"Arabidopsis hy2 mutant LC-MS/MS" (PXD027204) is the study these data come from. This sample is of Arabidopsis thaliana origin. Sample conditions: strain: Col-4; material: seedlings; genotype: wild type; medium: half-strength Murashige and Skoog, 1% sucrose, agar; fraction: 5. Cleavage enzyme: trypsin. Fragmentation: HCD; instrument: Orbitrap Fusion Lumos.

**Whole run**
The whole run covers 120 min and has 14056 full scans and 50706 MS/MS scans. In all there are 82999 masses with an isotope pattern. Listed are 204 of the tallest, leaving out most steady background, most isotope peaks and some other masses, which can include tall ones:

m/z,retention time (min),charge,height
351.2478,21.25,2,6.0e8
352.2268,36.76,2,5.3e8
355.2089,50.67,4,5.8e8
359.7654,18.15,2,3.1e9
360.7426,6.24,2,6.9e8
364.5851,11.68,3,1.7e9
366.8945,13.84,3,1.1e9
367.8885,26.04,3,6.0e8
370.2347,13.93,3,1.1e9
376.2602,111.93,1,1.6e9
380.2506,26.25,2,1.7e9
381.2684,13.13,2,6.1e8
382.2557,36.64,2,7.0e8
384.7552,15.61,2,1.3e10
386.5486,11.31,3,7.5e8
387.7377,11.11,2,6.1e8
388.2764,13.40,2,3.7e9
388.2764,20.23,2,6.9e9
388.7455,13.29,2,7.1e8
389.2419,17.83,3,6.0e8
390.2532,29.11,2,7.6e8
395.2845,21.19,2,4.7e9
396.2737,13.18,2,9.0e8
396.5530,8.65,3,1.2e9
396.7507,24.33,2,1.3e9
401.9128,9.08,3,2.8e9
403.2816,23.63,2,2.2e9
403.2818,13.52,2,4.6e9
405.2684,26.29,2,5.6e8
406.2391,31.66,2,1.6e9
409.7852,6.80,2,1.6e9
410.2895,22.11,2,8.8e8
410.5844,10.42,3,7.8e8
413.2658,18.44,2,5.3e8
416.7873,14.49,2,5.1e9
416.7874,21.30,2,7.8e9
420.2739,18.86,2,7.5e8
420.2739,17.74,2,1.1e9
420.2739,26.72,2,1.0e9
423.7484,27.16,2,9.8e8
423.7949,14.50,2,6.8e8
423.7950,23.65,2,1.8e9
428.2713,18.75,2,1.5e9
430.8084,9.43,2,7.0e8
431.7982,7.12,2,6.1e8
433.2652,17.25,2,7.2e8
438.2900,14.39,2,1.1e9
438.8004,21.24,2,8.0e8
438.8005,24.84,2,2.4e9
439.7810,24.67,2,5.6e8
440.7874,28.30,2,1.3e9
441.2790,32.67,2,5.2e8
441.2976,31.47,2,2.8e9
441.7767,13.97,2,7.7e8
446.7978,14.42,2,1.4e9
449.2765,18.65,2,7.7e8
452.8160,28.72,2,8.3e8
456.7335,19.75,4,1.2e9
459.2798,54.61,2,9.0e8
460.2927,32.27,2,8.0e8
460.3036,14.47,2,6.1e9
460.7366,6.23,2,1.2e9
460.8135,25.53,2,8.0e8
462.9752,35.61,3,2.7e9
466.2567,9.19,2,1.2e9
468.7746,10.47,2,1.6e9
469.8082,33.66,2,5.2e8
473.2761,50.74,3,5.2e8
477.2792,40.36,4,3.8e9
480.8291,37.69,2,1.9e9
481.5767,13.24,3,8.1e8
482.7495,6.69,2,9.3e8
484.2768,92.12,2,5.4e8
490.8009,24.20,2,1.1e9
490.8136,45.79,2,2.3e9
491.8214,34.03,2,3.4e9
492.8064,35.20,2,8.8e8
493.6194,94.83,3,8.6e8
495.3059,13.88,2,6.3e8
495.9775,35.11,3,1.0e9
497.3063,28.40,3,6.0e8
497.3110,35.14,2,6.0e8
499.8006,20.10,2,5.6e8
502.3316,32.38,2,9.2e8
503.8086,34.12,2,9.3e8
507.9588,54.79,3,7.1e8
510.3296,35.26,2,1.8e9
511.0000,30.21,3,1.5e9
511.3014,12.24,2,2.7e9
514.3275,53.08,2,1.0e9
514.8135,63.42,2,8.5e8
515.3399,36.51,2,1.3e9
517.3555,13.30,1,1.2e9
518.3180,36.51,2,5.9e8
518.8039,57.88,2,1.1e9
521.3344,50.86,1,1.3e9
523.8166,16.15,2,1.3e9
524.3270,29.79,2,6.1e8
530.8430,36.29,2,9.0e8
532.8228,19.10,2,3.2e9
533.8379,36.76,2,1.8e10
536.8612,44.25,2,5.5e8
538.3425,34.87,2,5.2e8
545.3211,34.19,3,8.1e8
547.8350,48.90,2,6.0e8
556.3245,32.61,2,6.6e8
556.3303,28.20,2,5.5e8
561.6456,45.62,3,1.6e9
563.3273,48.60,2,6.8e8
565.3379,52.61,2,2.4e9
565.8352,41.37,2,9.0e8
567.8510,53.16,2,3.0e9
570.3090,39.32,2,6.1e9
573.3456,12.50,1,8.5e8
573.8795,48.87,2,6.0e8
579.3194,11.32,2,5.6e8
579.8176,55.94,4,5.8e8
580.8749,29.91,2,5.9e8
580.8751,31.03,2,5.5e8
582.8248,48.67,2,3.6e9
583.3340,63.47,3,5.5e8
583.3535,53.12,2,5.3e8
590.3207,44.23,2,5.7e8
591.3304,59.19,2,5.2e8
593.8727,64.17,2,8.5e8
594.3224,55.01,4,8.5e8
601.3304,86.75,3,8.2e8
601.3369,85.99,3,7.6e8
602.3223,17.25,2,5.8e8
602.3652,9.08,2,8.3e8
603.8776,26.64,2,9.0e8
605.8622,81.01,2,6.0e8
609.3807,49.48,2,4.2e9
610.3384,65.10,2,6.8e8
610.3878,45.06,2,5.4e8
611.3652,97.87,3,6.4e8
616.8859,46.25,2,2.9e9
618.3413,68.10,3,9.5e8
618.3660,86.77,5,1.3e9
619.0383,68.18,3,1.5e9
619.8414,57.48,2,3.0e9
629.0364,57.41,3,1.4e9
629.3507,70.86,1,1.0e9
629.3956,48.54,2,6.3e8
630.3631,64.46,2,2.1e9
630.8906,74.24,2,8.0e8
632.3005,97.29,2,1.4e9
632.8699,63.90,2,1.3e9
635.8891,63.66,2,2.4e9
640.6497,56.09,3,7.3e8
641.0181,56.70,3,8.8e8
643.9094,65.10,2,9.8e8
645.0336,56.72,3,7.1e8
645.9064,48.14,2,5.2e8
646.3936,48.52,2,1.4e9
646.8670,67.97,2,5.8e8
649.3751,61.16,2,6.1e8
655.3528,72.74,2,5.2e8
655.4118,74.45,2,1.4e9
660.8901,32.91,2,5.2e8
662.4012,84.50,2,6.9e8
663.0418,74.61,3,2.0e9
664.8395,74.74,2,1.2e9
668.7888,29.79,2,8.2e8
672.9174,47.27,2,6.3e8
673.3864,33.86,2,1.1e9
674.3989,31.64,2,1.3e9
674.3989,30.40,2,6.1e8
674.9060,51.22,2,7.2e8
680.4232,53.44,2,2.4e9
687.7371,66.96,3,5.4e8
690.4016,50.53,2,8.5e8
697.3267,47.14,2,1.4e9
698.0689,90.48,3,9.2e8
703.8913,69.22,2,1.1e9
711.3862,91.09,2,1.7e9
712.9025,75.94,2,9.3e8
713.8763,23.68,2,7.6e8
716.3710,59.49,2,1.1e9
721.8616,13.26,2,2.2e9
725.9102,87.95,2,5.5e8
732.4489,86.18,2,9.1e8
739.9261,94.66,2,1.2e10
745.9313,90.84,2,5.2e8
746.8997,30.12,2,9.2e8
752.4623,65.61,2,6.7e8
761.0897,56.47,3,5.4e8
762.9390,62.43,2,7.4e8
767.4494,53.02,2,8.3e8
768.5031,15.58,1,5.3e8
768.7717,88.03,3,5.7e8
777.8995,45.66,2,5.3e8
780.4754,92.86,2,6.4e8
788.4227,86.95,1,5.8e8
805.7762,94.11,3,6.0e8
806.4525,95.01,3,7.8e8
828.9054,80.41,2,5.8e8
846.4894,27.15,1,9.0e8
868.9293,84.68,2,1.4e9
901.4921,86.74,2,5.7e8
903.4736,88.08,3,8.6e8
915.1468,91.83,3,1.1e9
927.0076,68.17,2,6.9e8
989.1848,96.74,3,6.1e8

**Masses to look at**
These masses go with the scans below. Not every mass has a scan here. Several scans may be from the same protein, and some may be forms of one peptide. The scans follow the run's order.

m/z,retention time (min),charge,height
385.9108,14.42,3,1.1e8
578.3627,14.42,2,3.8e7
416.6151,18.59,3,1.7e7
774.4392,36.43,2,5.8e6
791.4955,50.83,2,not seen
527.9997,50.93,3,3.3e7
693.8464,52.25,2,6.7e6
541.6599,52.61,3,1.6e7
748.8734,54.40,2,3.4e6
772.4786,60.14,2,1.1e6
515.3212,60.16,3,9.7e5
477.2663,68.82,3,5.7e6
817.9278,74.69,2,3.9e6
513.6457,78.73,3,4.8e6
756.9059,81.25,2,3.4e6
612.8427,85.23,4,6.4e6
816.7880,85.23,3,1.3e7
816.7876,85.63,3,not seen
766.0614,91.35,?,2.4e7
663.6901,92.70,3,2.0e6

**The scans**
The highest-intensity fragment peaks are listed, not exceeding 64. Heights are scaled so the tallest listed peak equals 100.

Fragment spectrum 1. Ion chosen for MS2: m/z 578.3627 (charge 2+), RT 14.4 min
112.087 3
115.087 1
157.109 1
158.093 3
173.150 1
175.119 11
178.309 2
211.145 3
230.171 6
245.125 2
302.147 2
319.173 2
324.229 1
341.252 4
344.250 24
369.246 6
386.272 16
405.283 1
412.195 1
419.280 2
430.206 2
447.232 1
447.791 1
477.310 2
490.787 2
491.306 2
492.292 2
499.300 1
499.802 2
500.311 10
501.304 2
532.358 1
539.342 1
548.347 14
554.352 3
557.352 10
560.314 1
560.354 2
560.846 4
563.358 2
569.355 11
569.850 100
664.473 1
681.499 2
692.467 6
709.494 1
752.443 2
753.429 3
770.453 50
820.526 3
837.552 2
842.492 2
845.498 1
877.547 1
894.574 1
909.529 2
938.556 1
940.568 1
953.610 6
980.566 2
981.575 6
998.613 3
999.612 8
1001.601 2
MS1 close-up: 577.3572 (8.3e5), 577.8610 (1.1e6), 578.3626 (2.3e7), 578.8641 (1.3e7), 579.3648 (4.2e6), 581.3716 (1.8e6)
Fragment matches:
175.119: y1
319.173: y3
447.232: y4
560.314: y5
770.453: y7
386.272: b1
709.494: b4
837.552: b5
419.280: b5^2+
894.574: b6
447.791: b6^2+
491.306: b7^2+
157.109: y1-18
158.093: y1-17
245.125: y2-17
302.147: y3-17
430.206: y4-17
752.443: y7-18
753.429: y7-17
692.467: b4-17
820.526: b5-17
877.547: b6-17
681.499: a4
569.355: parent-18^2+
569.850: parent-17^2+
211.145: internal PL
324.229: internal PLI
112.087: imm R-17
230.171: cleaved tag
Best candidate: (+229.16)-RPLIQGSR (confidence 0.99)

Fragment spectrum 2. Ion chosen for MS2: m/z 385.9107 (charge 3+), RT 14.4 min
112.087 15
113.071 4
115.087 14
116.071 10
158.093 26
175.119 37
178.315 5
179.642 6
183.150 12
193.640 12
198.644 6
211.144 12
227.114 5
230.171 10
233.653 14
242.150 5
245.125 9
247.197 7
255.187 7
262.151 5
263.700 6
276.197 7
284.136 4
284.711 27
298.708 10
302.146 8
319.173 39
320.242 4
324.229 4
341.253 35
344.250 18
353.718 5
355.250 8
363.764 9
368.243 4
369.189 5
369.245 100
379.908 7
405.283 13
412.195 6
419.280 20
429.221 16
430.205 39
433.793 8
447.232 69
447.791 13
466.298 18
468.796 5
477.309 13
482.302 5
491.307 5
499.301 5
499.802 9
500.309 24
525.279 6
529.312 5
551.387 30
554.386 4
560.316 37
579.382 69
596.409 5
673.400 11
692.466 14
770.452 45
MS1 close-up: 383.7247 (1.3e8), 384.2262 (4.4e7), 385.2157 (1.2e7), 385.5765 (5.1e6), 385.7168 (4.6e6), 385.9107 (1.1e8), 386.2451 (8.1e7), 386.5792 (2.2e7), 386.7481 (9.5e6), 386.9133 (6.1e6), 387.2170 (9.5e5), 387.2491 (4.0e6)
The same neutral mass as scan 1, in a different charge state and at about the same time. Shared peaks include scan 1's b5^2+, b6^2+, b7^2+, y1, y3, y4, y5 and y7.
Fragment matches:
175.119: y1
262.151: y2
319.173: y3
447.232: y4
560.316: y5
673.400: y6
770.452: y7
193.640: b1^2+
596.409: b3
298.708: b3^2+
355.250: b4^2+
419.280: b5^2+
447.791: b6^2+
491.307: b7^2+
158.093: y1-17
245.125: y2-17
302.146: y3-17
429.221: y4-18
430.205: y4-17
466.298: b2-17
233.653: b2-17^2+
579.382: b3-17
692.466: b4-17
482.302: b7-18^2+
379.908: parent-18^3+
183.150: internal PL-28
211.144: internal PL
242.150: internal IQ
324.229: internal PLI
112.087: imm R-17
230.171: cleaved tag
Best candidate: (+229.16)-RPLIQGSR (confidence 0.99)

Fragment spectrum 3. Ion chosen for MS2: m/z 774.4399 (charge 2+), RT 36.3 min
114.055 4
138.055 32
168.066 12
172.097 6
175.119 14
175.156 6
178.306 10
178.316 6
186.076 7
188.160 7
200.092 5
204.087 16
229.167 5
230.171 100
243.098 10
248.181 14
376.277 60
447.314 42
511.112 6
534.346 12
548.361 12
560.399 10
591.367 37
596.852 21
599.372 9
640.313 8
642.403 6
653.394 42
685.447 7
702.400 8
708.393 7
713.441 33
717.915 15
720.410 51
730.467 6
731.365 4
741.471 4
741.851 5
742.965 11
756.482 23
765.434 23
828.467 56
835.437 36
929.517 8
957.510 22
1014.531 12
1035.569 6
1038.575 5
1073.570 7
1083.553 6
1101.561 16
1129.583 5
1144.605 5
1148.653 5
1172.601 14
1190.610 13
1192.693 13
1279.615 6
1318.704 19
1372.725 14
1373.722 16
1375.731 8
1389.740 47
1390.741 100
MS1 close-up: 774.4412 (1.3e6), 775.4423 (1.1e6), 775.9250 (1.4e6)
Fragment matches:
376.277: y1
447.314: y2
534.346: y3
591.367: y4
720.410: y5
835.437: y6
1192.693: y7
596.852: y7^2+
653.394: y8^2+
717.915: y9^2+
114.055: b1
243.098: b2
713.441: b4
828.467: b5
957.510: b6
1014.531: b7
1101.561: b8
1172.601: b9
702.400: y5-18
1083.553: b8-18
685.447: a4
929.517: a6
1073.570: a8
1144.605: a9
765.434: parent-18^2+
230.171: cleaved tag
Best candidate: (+42.01)-AEIK(+229.16)DEGSAK(+229.16) (confidence 0.99)

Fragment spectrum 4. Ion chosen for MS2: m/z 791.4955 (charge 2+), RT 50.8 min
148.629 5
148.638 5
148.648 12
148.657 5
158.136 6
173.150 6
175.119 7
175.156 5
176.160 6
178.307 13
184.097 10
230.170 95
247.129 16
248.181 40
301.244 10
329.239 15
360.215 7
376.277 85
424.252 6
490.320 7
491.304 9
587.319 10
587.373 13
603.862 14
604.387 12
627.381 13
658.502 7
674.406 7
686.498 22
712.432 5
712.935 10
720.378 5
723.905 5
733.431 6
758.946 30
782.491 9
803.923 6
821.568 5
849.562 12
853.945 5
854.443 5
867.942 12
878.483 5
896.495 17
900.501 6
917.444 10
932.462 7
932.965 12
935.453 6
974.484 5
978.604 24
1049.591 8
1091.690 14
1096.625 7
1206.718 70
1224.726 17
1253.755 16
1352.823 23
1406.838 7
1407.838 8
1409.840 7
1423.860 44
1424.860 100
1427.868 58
Fragment matches:
376.277: y1
491.304: y2
604.387: y3
733.431: y4
896.495: y5
1253.755: y6
627.381: y6^2+
329.239: b1
686.498: b2
849.562: b3
978.604: b4
1091.690: b5
1206.718: b6
603.862: b6^2+
878.483: y5-18
301.244: a1
658.502: a2
821.568: a3
782.491: parent-18^2+
230.170: cleaved tag
Best candidate: (+229.16)-VK(+229.16)YELDK(+229.16) (confidence 0.99)

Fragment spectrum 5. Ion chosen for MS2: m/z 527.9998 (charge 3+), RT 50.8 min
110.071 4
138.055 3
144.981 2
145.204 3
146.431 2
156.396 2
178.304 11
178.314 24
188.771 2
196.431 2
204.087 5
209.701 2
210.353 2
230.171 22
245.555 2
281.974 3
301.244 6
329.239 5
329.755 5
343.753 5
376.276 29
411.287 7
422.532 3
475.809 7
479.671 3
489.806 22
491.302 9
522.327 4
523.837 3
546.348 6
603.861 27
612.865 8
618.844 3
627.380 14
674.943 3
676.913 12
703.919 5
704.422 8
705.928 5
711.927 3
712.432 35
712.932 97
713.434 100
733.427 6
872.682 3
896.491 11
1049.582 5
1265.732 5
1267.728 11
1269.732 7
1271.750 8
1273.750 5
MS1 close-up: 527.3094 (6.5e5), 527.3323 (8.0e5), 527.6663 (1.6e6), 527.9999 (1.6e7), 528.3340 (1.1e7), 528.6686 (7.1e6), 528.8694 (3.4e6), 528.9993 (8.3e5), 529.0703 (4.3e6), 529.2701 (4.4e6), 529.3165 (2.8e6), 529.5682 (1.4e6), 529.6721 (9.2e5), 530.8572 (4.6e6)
Same neutral mass as scan 4, at another charge and at about the same time. Recurring here: scan 4's b1, b6^2+, y1, y2, y4, y5 and y6^2+.
Fragment matches:
376.276: y1
491.302: y2
733.427: y4
896.491: y5
627.380: y6^2+
329.239: b1
343.753: b2^2+
489.806: b4^2+
546.348: b5^2+
603.861: b6^2+
301.244: a1
522.327: parent-17^3+
230.171: cleaved tag
Best candidate: (+229.16)-VK(+229.16)YELDK(+229.16) (confidence 0.99)

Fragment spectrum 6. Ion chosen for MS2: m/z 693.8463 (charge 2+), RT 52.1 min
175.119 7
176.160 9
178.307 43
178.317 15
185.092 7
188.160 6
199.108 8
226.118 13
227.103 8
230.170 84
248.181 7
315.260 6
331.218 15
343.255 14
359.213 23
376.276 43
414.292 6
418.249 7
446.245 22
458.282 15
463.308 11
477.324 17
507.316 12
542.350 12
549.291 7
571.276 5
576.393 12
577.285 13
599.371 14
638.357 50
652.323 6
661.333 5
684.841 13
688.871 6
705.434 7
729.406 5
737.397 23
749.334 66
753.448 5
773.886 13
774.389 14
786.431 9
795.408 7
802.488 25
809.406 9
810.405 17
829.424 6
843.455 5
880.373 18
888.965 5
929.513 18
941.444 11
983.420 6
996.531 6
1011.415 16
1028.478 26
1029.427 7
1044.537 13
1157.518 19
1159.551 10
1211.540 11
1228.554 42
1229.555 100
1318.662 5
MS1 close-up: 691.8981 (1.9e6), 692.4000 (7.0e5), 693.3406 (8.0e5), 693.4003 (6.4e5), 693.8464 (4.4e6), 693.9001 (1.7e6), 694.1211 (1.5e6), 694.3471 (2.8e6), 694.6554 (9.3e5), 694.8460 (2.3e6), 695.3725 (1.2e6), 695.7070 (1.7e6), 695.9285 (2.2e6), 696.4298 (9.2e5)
Fragment matches:
376.276: y1
507.316: y2
638.357: y3
810.405: y5
941.444: y6
1028.478: y7
359.213: b1
446.245: b2
577.285: b3
749.334: b5
880.373: b6
1011.415: b7
331.218: a1
418.249: a2
549.291: a3
983.420: a7
684.841: parent-18^2+
230.170: cleaved tag
Best candidate: (+229.16)-ESMGDMMK(+229.16) (confidence 0.99)

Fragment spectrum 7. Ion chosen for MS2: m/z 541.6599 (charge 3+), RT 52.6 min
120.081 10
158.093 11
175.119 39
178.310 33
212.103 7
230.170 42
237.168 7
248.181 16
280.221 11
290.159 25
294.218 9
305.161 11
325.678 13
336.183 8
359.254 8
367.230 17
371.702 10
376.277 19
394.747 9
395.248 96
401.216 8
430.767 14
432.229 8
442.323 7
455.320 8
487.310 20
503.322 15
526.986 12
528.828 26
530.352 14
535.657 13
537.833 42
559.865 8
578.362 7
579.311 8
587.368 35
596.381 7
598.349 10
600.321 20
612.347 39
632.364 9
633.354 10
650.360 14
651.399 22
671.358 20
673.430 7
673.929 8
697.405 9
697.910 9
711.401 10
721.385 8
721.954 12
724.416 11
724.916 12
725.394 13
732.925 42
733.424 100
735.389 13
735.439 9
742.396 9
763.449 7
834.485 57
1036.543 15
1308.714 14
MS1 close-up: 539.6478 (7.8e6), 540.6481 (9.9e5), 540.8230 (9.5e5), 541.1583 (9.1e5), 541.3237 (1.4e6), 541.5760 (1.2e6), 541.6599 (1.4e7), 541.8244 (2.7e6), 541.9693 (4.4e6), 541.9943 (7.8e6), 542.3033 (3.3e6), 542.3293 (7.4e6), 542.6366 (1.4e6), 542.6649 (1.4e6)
Fragment matches:
175.119: y1
650.360: y5
763.449: y6
834.485: y7
1036.543: y9
294.218: b1^2+
395.248: b3^2+
430.767: b4^2+
487.310: b5^2+
537.833: b6^2+
587.368: b7^2+
651.399: b8^2+
158.093: y1-17
305.161: y2-17
528.828: b6-18^2+
578.362: b7-18^2+
535.657: parent-18^3+
120.081: imm F
230.170: cleaved tag
Best candidate: (+229.16)-K(+229.16)SDALTVQFR (confidence 0.99)

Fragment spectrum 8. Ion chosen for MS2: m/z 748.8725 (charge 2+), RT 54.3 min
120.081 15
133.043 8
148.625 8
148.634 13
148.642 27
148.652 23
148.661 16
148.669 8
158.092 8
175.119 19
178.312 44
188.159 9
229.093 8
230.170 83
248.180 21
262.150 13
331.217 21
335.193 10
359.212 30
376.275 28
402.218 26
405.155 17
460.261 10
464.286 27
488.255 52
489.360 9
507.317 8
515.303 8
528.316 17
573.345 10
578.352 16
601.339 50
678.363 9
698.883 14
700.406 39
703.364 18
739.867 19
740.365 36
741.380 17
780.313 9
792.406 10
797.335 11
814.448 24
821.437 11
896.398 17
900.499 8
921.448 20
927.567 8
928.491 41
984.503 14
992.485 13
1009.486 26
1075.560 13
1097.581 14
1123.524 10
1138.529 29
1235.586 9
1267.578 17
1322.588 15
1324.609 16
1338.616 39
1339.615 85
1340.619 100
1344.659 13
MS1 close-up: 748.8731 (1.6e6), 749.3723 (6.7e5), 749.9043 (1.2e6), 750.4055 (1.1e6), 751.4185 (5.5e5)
Fragment matches:
175.119: y1
262.150: y2
797.335: y6
896.398: y7
1009.486: y8
1138.529: y9
359.212: b1
488.255: b2
601.339: b3
700.406: b4
814.448: b5
928.491: b6
1075.560: b7
1235.586: b8
158.092: y1-17
405.155: y3-17
780.313: y6-17
331.217: a1
460.261: a2
573.345: a3
900.499: a6
739.867: parent-18^2+
120.081: imm F
133.043: imm C(cam)
230.170: cleaved tag
Best candidate: (+229.16)-EELVNNFC(+57.02)SR (confidence 0.99)

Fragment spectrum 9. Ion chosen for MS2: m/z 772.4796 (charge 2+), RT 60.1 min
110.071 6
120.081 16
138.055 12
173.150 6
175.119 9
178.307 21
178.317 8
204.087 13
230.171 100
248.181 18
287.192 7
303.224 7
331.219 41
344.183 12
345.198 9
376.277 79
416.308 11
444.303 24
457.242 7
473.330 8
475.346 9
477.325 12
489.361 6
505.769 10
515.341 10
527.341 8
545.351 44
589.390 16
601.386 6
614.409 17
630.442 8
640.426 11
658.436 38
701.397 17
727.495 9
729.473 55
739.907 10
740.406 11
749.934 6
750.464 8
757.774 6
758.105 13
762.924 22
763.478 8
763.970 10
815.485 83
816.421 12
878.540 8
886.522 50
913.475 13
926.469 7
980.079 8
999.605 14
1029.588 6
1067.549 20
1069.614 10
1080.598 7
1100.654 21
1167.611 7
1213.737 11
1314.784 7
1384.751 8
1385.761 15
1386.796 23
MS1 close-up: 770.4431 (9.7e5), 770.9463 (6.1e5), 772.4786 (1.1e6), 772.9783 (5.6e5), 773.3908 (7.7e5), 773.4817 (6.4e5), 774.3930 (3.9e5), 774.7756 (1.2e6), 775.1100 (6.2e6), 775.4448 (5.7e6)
Fragment matches:
376.277: y1
475.346: y2
589.390: y3
815.485: y5
886.522: y6
999.605: y7
1100.654: y8
1213.737: y9
331.219: b1
444.303: b2
545.351: b3
658.436: b4
729.473: b5
1069.614: b8
527.341: b3-18
640.426: b4-18
303.224: a1
416.308: a2
630.442: a4
763.478: parent-18^2+
763.970: parent-17^2+
230.171: cleaved tag
Best candidate: (+229.16)-TITIAPENVK(+229.16) (confidence 0.99)

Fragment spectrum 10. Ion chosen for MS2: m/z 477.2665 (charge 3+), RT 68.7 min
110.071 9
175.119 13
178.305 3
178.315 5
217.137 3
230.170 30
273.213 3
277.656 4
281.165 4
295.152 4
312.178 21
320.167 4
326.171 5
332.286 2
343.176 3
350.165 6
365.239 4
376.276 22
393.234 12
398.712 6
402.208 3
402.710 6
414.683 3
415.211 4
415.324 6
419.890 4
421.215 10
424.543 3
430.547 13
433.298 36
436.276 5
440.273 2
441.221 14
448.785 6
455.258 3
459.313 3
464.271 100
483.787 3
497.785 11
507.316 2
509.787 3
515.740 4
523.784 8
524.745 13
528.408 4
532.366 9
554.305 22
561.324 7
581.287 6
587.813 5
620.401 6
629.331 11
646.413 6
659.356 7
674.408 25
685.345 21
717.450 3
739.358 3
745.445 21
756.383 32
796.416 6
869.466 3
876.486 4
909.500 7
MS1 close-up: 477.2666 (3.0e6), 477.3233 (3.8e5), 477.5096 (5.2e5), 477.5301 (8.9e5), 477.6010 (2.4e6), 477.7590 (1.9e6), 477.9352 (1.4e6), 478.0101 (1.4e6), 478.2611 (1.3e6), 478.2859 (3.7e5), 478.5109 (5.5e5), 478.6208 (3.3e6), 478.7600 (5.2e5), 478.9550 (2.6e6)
Fragment matches:
175.119: y1
312.178: y2
441.221: y3
554.305: y4
277.656: y4^2+
685.345: y5
343.176: y5^2+
756.383: y6
869.466: y7
393.234: b1
464.271: b2
561.324: b3
674.408: b4
745.445: b5
876.486: b6
295.152: y2-17
739.358: y6-17
365.239: a1
436.276: a2
646.413: a4
717.450: a5
110.071: imm H
230.170: cleaved tag
Best candidate: (+229.16)-YAPIAMLEHR (confidence 0.99)

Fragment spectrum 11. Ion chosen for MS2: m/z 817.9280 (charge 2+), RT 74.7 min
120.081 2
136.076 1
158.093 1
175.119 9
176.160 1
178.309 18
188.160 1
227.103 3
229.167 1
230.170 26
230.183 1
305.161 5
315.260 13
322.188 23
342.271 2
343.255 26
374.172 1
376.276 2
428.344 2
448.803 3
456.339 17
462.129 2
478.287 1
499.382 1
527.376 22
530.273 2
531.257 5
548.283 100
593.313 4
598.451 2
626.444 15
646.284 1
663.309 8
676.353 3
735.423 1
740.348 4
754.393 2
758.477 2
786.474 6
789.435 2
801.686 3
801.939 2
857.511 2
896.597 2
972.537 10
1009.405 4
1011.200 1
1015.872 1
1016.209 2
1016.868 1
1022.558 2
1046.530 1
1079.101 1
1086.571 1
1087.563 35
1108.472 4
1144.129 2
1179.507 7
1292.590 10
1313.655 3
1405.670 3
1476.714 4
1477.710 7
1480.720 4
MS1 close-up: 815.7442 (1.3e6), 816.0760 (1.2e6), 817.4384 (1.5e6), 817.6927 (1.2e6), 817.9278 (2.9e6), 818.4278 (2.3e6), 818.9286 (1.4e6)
Fragment matches:
175.119: y1
322.188: y2
548.283: y4
663.309: y5
1009.405: y8
1108.472: y9
1179.507: y10
1292.590: y11
343.255: b1
456.339: b2
527.376: b3
626.444: b4
786.474: b5
857.511: b6
972.537: b7
1087.563: b8
1313.655: b10
158.093: y1-17
305.161: y2-17
530.273: y4-18
531.257: y4-17
646.284: y5-17
315.260: a1
428.344: a2
499.382: a3
598.451: a4
758.477: a5
227.103: internal PE
374.172: internal PEF
462.129: internal C(+57.02)ADD
120.081: imm F
230.170: cleaved tag
Best candidate: (+229.16)-IIAVC(+57.02)ADDPEFR (confidence 0.99)

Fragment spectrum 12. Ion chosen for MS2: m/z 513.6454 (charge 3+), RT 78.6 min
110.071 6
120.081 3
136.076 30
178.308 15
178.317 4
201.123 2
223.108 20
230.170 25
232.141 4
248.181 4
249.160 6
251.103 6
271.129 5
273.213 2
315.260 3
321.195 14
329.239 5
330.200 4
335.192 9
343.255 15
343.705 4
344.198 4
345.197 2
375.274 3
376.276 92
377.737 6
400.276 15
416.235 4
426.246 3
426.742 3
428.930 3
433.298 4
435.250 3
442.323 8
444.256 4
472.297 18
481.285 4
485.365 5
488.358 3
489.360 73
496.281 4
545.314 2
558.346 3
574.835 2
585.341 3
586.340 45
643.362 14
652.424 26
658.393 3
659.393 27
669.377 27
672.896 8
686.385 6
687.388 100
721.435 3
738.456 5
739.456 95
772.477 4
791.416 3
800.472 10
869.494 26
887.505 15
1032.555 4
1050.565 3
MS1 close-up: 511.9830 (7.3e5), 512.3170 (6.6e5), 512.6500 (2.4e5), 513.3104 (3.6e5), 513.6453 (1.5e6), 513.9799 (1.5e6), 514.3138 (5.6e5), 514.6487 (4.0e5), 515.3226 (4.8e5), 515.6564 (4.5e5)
Fragment matches:
376.276: y1
489.360: y2
652.424: y3
739.456: y4
343.255: b1
472.297: b2
586.340: b3
687.388: b4
800.472: b5
887.505: b6
1050.565: b7
669.377: b4-18
869.494: b6-18
1032.555: b7-18
315.260: a1
558.346: a3
659.393: a4
772.477: a5
201.123: internal IS
223.108: internal SY-28
251.103: internal SY
136.076: imm Y
230.170: cleaved tag
Best candidate: (+229.16)-LENTISYIK(+229.16) (confidence 0.99)

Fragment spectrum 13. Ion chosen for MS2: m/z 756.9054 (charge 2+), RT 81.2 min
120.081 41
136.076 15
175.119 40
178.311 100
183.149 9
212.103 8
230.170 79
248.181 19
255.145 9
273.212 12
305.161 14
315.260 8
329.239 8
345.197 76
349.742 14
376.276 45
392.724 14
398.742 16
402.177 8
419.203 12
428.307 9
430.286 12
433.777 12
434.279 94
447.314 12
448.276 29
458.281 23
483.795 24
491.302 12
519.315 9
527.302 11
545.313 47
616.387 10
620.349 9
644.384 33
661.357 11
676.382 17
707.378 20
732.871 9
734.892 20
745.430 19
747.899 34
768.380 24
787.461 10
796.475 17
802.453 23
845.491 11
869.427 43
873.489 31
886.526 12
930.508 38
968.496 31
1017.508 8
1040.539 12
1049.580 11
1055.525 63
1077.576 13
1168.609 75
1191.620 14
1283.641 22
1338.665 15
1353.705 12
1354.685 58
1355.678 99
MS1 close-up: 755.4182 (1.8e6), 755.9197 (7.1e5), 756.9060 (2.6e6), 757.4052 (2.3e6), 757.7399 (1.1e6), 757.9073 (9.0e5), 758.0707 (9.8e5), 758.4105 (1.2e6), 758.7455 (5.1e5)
Fragment matches:
175.119: y1
768.380: y7
869.427: y8
968.496: y9
1055.525: y10
1168.609: y11
345.197: b1
458.281: b2
545.313: b3
644.384: b4
745.430: b5
802.453: b6
873.489: b7
930.508: b8
1077.576: b9
1191.620: b10
305.161: y2-17
419.203: y3-17
527.302: b3-18
430.286: a2
616.387: a4
845.491: a7
1049.580: a9
747.899: parent-18^2+
120.081: imm F
230.170: cleaved tag
Best candidate: (+229.16)-DLSVTGAGFNFR (confidence 0.99)

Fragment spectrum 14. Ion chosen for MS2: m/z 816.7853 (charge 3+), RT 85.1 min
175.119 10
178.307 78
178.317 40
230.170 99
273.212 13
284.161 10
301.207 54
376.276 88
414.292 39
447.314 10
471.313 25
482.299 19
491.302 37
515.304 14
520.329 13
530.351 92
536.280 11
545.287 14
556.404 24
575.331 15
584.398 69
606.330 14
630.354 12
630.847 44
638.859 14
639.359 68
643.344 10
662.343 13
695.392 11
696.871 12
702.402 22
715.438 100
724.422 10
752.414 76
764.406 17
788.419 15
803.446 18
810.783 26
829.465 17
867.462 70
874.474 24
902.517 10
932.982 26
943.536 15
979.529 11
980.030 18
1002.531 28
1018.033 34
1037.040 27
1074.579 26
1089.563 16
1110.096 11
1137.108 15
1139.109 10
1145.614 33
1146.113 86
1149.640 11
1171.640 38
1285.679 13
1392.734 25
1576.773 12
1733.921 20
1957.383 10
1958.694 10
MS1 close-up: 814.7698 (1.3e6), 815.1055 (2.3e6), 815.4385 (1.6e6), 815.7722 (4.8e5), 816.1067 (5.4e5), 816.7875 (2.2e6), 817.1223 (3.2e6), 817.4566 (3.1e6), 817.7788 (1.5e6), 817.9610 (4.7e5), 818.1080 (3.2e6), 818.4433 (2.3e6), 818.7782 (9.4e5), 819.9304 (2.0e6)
Fragment matches:
376.276: y1
491.302: y2
606.330: y3
482.299: y4^2+
575.331: y6^2+
639.359: y7^2+
1392.734: y8
696.871: y8^2+
1733.921: y11
867.462: y11^2+
932.982: y12^2+
1018.033: y14^2+
1074.579: y15^2+
301.207: b1
414.292: b2
471.313: b3
584.398: b4
715.438: b5
943.536: b7
1171.640: b9
979.529: b14^2+
1037.040: b15^2+
630.354: y7-18^2+
630.847: y7-17^2+
273.212: a1
556.404: a4
810.783: parent-18^3+
230.170: cleaved tag
980.030: b14^2+ M+1
Best candidate: (+229.16)-AIGLMPMIDQGEK(+229.16)DDK(+229.16) (confidence 0.99)

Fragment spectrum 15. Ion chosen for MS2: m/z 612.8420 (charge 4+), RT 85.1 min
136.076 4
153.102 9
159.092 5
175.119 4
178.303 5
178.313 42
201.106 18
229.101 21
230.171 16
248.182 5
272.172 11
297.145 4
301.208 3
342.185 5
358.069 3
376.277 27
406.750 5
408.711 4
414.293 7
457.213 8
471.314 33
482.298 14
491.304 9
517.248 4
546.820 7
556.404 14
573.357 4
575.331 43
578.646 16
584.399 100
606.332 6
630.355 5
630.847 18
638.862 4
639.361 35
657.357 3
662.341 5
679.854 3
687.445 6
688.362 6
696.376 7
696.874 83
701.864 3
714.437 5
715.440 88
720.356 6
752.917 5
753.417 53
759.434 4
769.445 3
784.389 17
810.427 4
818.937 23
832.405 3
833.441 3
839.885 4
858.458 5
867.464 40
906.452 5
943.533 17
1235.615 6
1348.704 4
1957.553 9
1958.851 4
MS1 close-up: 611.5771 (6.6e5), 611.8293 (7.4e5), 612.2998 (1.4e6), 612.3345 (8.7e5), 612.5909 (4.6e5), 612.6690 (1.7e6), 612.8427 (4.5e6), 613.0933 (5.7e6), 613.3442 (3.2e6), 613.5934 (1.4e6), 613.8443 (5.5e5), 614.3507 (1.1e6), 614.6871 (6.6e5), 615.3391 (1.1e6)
The same neutral mass as scan 14, in a different charge state and at about the same time. Recurring here: scan 14's y1, y2, y3, y4^2+, y6^2+, y7^2+, y8^2+ and y11^2+.
Fragment matches:
376.277: y1
491.304: y2
606.332: y3
482.298: y4^2+
546.820: y5^2+
575.331: y6^2+
639.361: y7^2+
696.874: y8^2+
753.417: y9^2+
818.937: y10^2+
867.464: y11^2+
578.646: y11^3+
301.208: b1
414.293: b2
471.314: b3
584.399: b4
715.440: b5
943.533: b7
630.355: y7-18^2+
630.847: y7-17^2+
688.362: y8-17^2+
810.427: y10-17^2+
858.458: y11-18^2+
556.404: a4
687.445: a5
201.106: internal MP-28
229.101: internal MP
342.185: internal LMP
457.213: internal PMID
230.171: cleaved tag
Best candidate: (+229.16)-AIGLMPMIDQGEK(+229.16)DDK(+229.16) (confidence 0.99)

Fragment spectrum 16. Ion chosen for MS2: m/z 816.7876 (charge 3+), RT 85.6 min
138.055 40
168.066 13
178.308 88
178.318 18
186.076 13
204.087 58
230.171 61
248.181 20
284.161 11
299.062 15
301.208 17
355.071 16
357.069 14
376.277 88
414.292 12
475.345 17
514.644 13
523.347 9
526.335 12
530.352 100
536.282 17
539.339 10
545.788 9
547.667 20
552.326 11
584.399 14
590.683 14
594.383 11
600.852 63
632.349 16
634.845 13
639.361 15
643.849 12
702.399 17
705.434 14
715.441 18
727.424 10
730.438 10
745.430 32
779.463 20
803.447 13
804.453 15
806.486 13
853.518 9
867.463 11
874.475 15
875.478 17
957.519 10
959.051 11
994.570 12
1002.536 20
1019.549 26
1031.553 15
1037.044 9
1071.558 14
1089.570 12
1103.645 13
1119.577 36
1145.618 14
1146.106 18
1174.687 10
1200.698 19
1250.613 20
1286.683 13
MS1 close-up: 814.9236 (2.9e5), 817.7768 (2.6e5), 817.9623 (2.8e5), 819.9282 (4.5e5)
Same neutral mass as scan 15, at another charge and at about the same time. Shared peaks include that scan's b1, b2, b4, b5, y1, y7^2+ and y11^2+.
Fragment matches:
376.277: y1
639.361: y7^2+
867.463: y11^2+
301.208: b1
414.292: b2
584.399: b4
715.441: b5
1037.044: b15^2+
230.171: cleaved tag
Best candidate: (+229.16)-AIGLMPMIDQGEK(+229.16)DDK(+229.16) (confidence 0.90)

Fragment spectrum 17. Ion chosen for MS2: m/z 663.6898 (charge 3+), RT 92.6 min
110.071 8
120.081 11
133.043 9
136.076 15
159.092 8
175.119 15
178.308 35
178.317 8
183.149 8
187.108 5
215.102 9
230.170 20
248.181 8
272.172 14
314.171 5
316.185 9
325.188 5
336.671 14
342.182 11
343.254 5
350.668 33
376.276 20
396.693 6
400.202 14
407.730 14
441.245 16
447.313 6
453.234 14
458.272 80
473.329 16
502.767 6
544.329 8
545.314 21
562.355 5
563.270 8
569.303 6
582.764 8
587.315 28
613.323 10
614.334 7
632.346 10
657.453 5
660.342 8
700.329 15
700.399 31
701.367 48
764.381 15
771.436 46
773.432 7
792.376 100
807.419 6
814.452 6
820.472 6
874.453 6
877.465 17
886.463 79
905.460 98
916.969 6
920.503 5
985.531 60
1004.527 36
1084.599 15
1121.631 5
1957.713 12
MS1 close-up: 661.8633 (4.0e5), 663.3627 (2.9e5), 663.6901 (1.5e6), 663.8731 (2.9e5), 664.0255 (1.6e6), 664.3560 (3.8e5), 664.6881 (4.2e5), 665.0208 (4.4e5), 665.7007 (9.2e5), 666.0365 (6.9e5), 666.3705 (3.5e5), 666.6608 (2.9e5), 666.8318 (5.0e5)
Fragment matches:
175.119: y1
458.272: y4
587.315: y5
700.399: y6
771.436: y7
886.463: y8
985.531: y9
1084.599: y10
343.254: b1
545.314: b3
632.346: b4
792.376: b5
905.460: b6
1004.527: b7
441.245: y4-17
569.303: y5-18
614.334: b4-18
764.381: a5
877.465: a6
187.108: internal SV
215.102: internal VD
314.171: internal VVD
133.043: imm C(cam)
230.170: cleaved tag
Best candidate: (+229.16)-LSDSC(+57.02)LVVDALEPSVR (confidence 0.99)

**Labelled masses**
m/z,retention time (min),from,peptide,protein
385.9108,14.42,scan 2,(+229.16)-RPLIQGSR,LEC
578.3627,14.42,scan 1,(+229.16)-RPLIQGSR,LEC
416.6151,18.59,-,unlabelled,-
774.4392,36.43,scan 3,(+42.01)-AEIK(+229.16)DEGSAK(+229.16),PPA2
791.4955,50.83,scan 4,(+229.16)-VK(+229.16)YELDK(+229.16),PPA2 (or a close relative)
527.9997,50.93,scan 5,(+229.16)-VK(+229.16)YELDK(+229.16),PPA2 (or a close relative)
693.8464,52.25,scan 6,(+229.16)-ESMGDMMK(+229.16),VHA-D
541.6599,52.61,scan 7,(+229.16)-K(+229.16)SDALTVQFR,VHA-D
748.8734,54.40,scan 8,(+229.16)-EELVNNFC(+57.02)SR,VPS53
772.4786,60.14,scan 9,(+229.16)-TITIAPENVK(+229.16),LEC
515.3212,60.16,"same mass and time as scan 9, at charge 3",(+229.16)-TITIAPENVK(+229.16),LEC
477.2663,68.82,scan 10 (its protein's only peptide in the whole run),(+229.16)-YAPIAMLEHR,MCO15.16 (rests on one peptide)
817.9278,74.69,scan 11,(+229.16)-IIAVC(+57.02)ADDPEFR,PPA2
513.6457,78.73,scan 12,(+229.16)-LENTISYIK(+229.16),VHA-D
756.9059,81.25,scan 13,(+229.16)-DLSVTGAGFNFR,VPS53
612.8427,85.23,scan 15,(+229.16)-AIGLMPMIDQGEK(+229.16)DDK(+229.16),PPA2 (or a close relative)
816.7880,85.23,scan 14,(+229.16)-AIGLMPMIDQGEK(+229.16)DDK(+229.16),PPA2 (or a close relative)
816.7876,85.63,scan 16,(+229.16)-AIGLMPMIDQGEK(+229.16)DDK(+229.16),PPA2 (or a close relative)
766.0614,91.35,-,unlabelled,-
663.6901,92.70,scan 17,(+229.16)-LSDSC(+57.02)LVVDALEPSVR,VPS53 (or a close relative)

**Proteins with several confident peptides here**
- Scans 1, 2 and 9: 2 peptides of Lectin-like protein LEC (LEC, Q9LJR2). These scans cover residues 217-226 and 230-237 of its 271 residues.
- Scans 3, 4, 5, 11, 14, 15 and 16: 4 peptides of Soluble inorganic pyrophosphatase 2 (PPA2, P21216). These scans cover residues 2-11, 67-73 and 128-155 of its 218 residues. 2 of the peptides could also come from a close relative.
- Scans 6, 7 and 12: 3 peptides of V-type proton ATPase subunit D (VHA-D, Q9XGM1). These scans cover residues 37-46, 57-64 and 182-190 of its 261 residues.
- Scans 8, 13 and 17: 3 peptides of Vacuolar protein sorting-associated protein 53 A (VPS53, Q0WQF4). These scans cover residues 199-224 and 378-389 of its 828 residues. 1 of the peptides could also come from a close relative.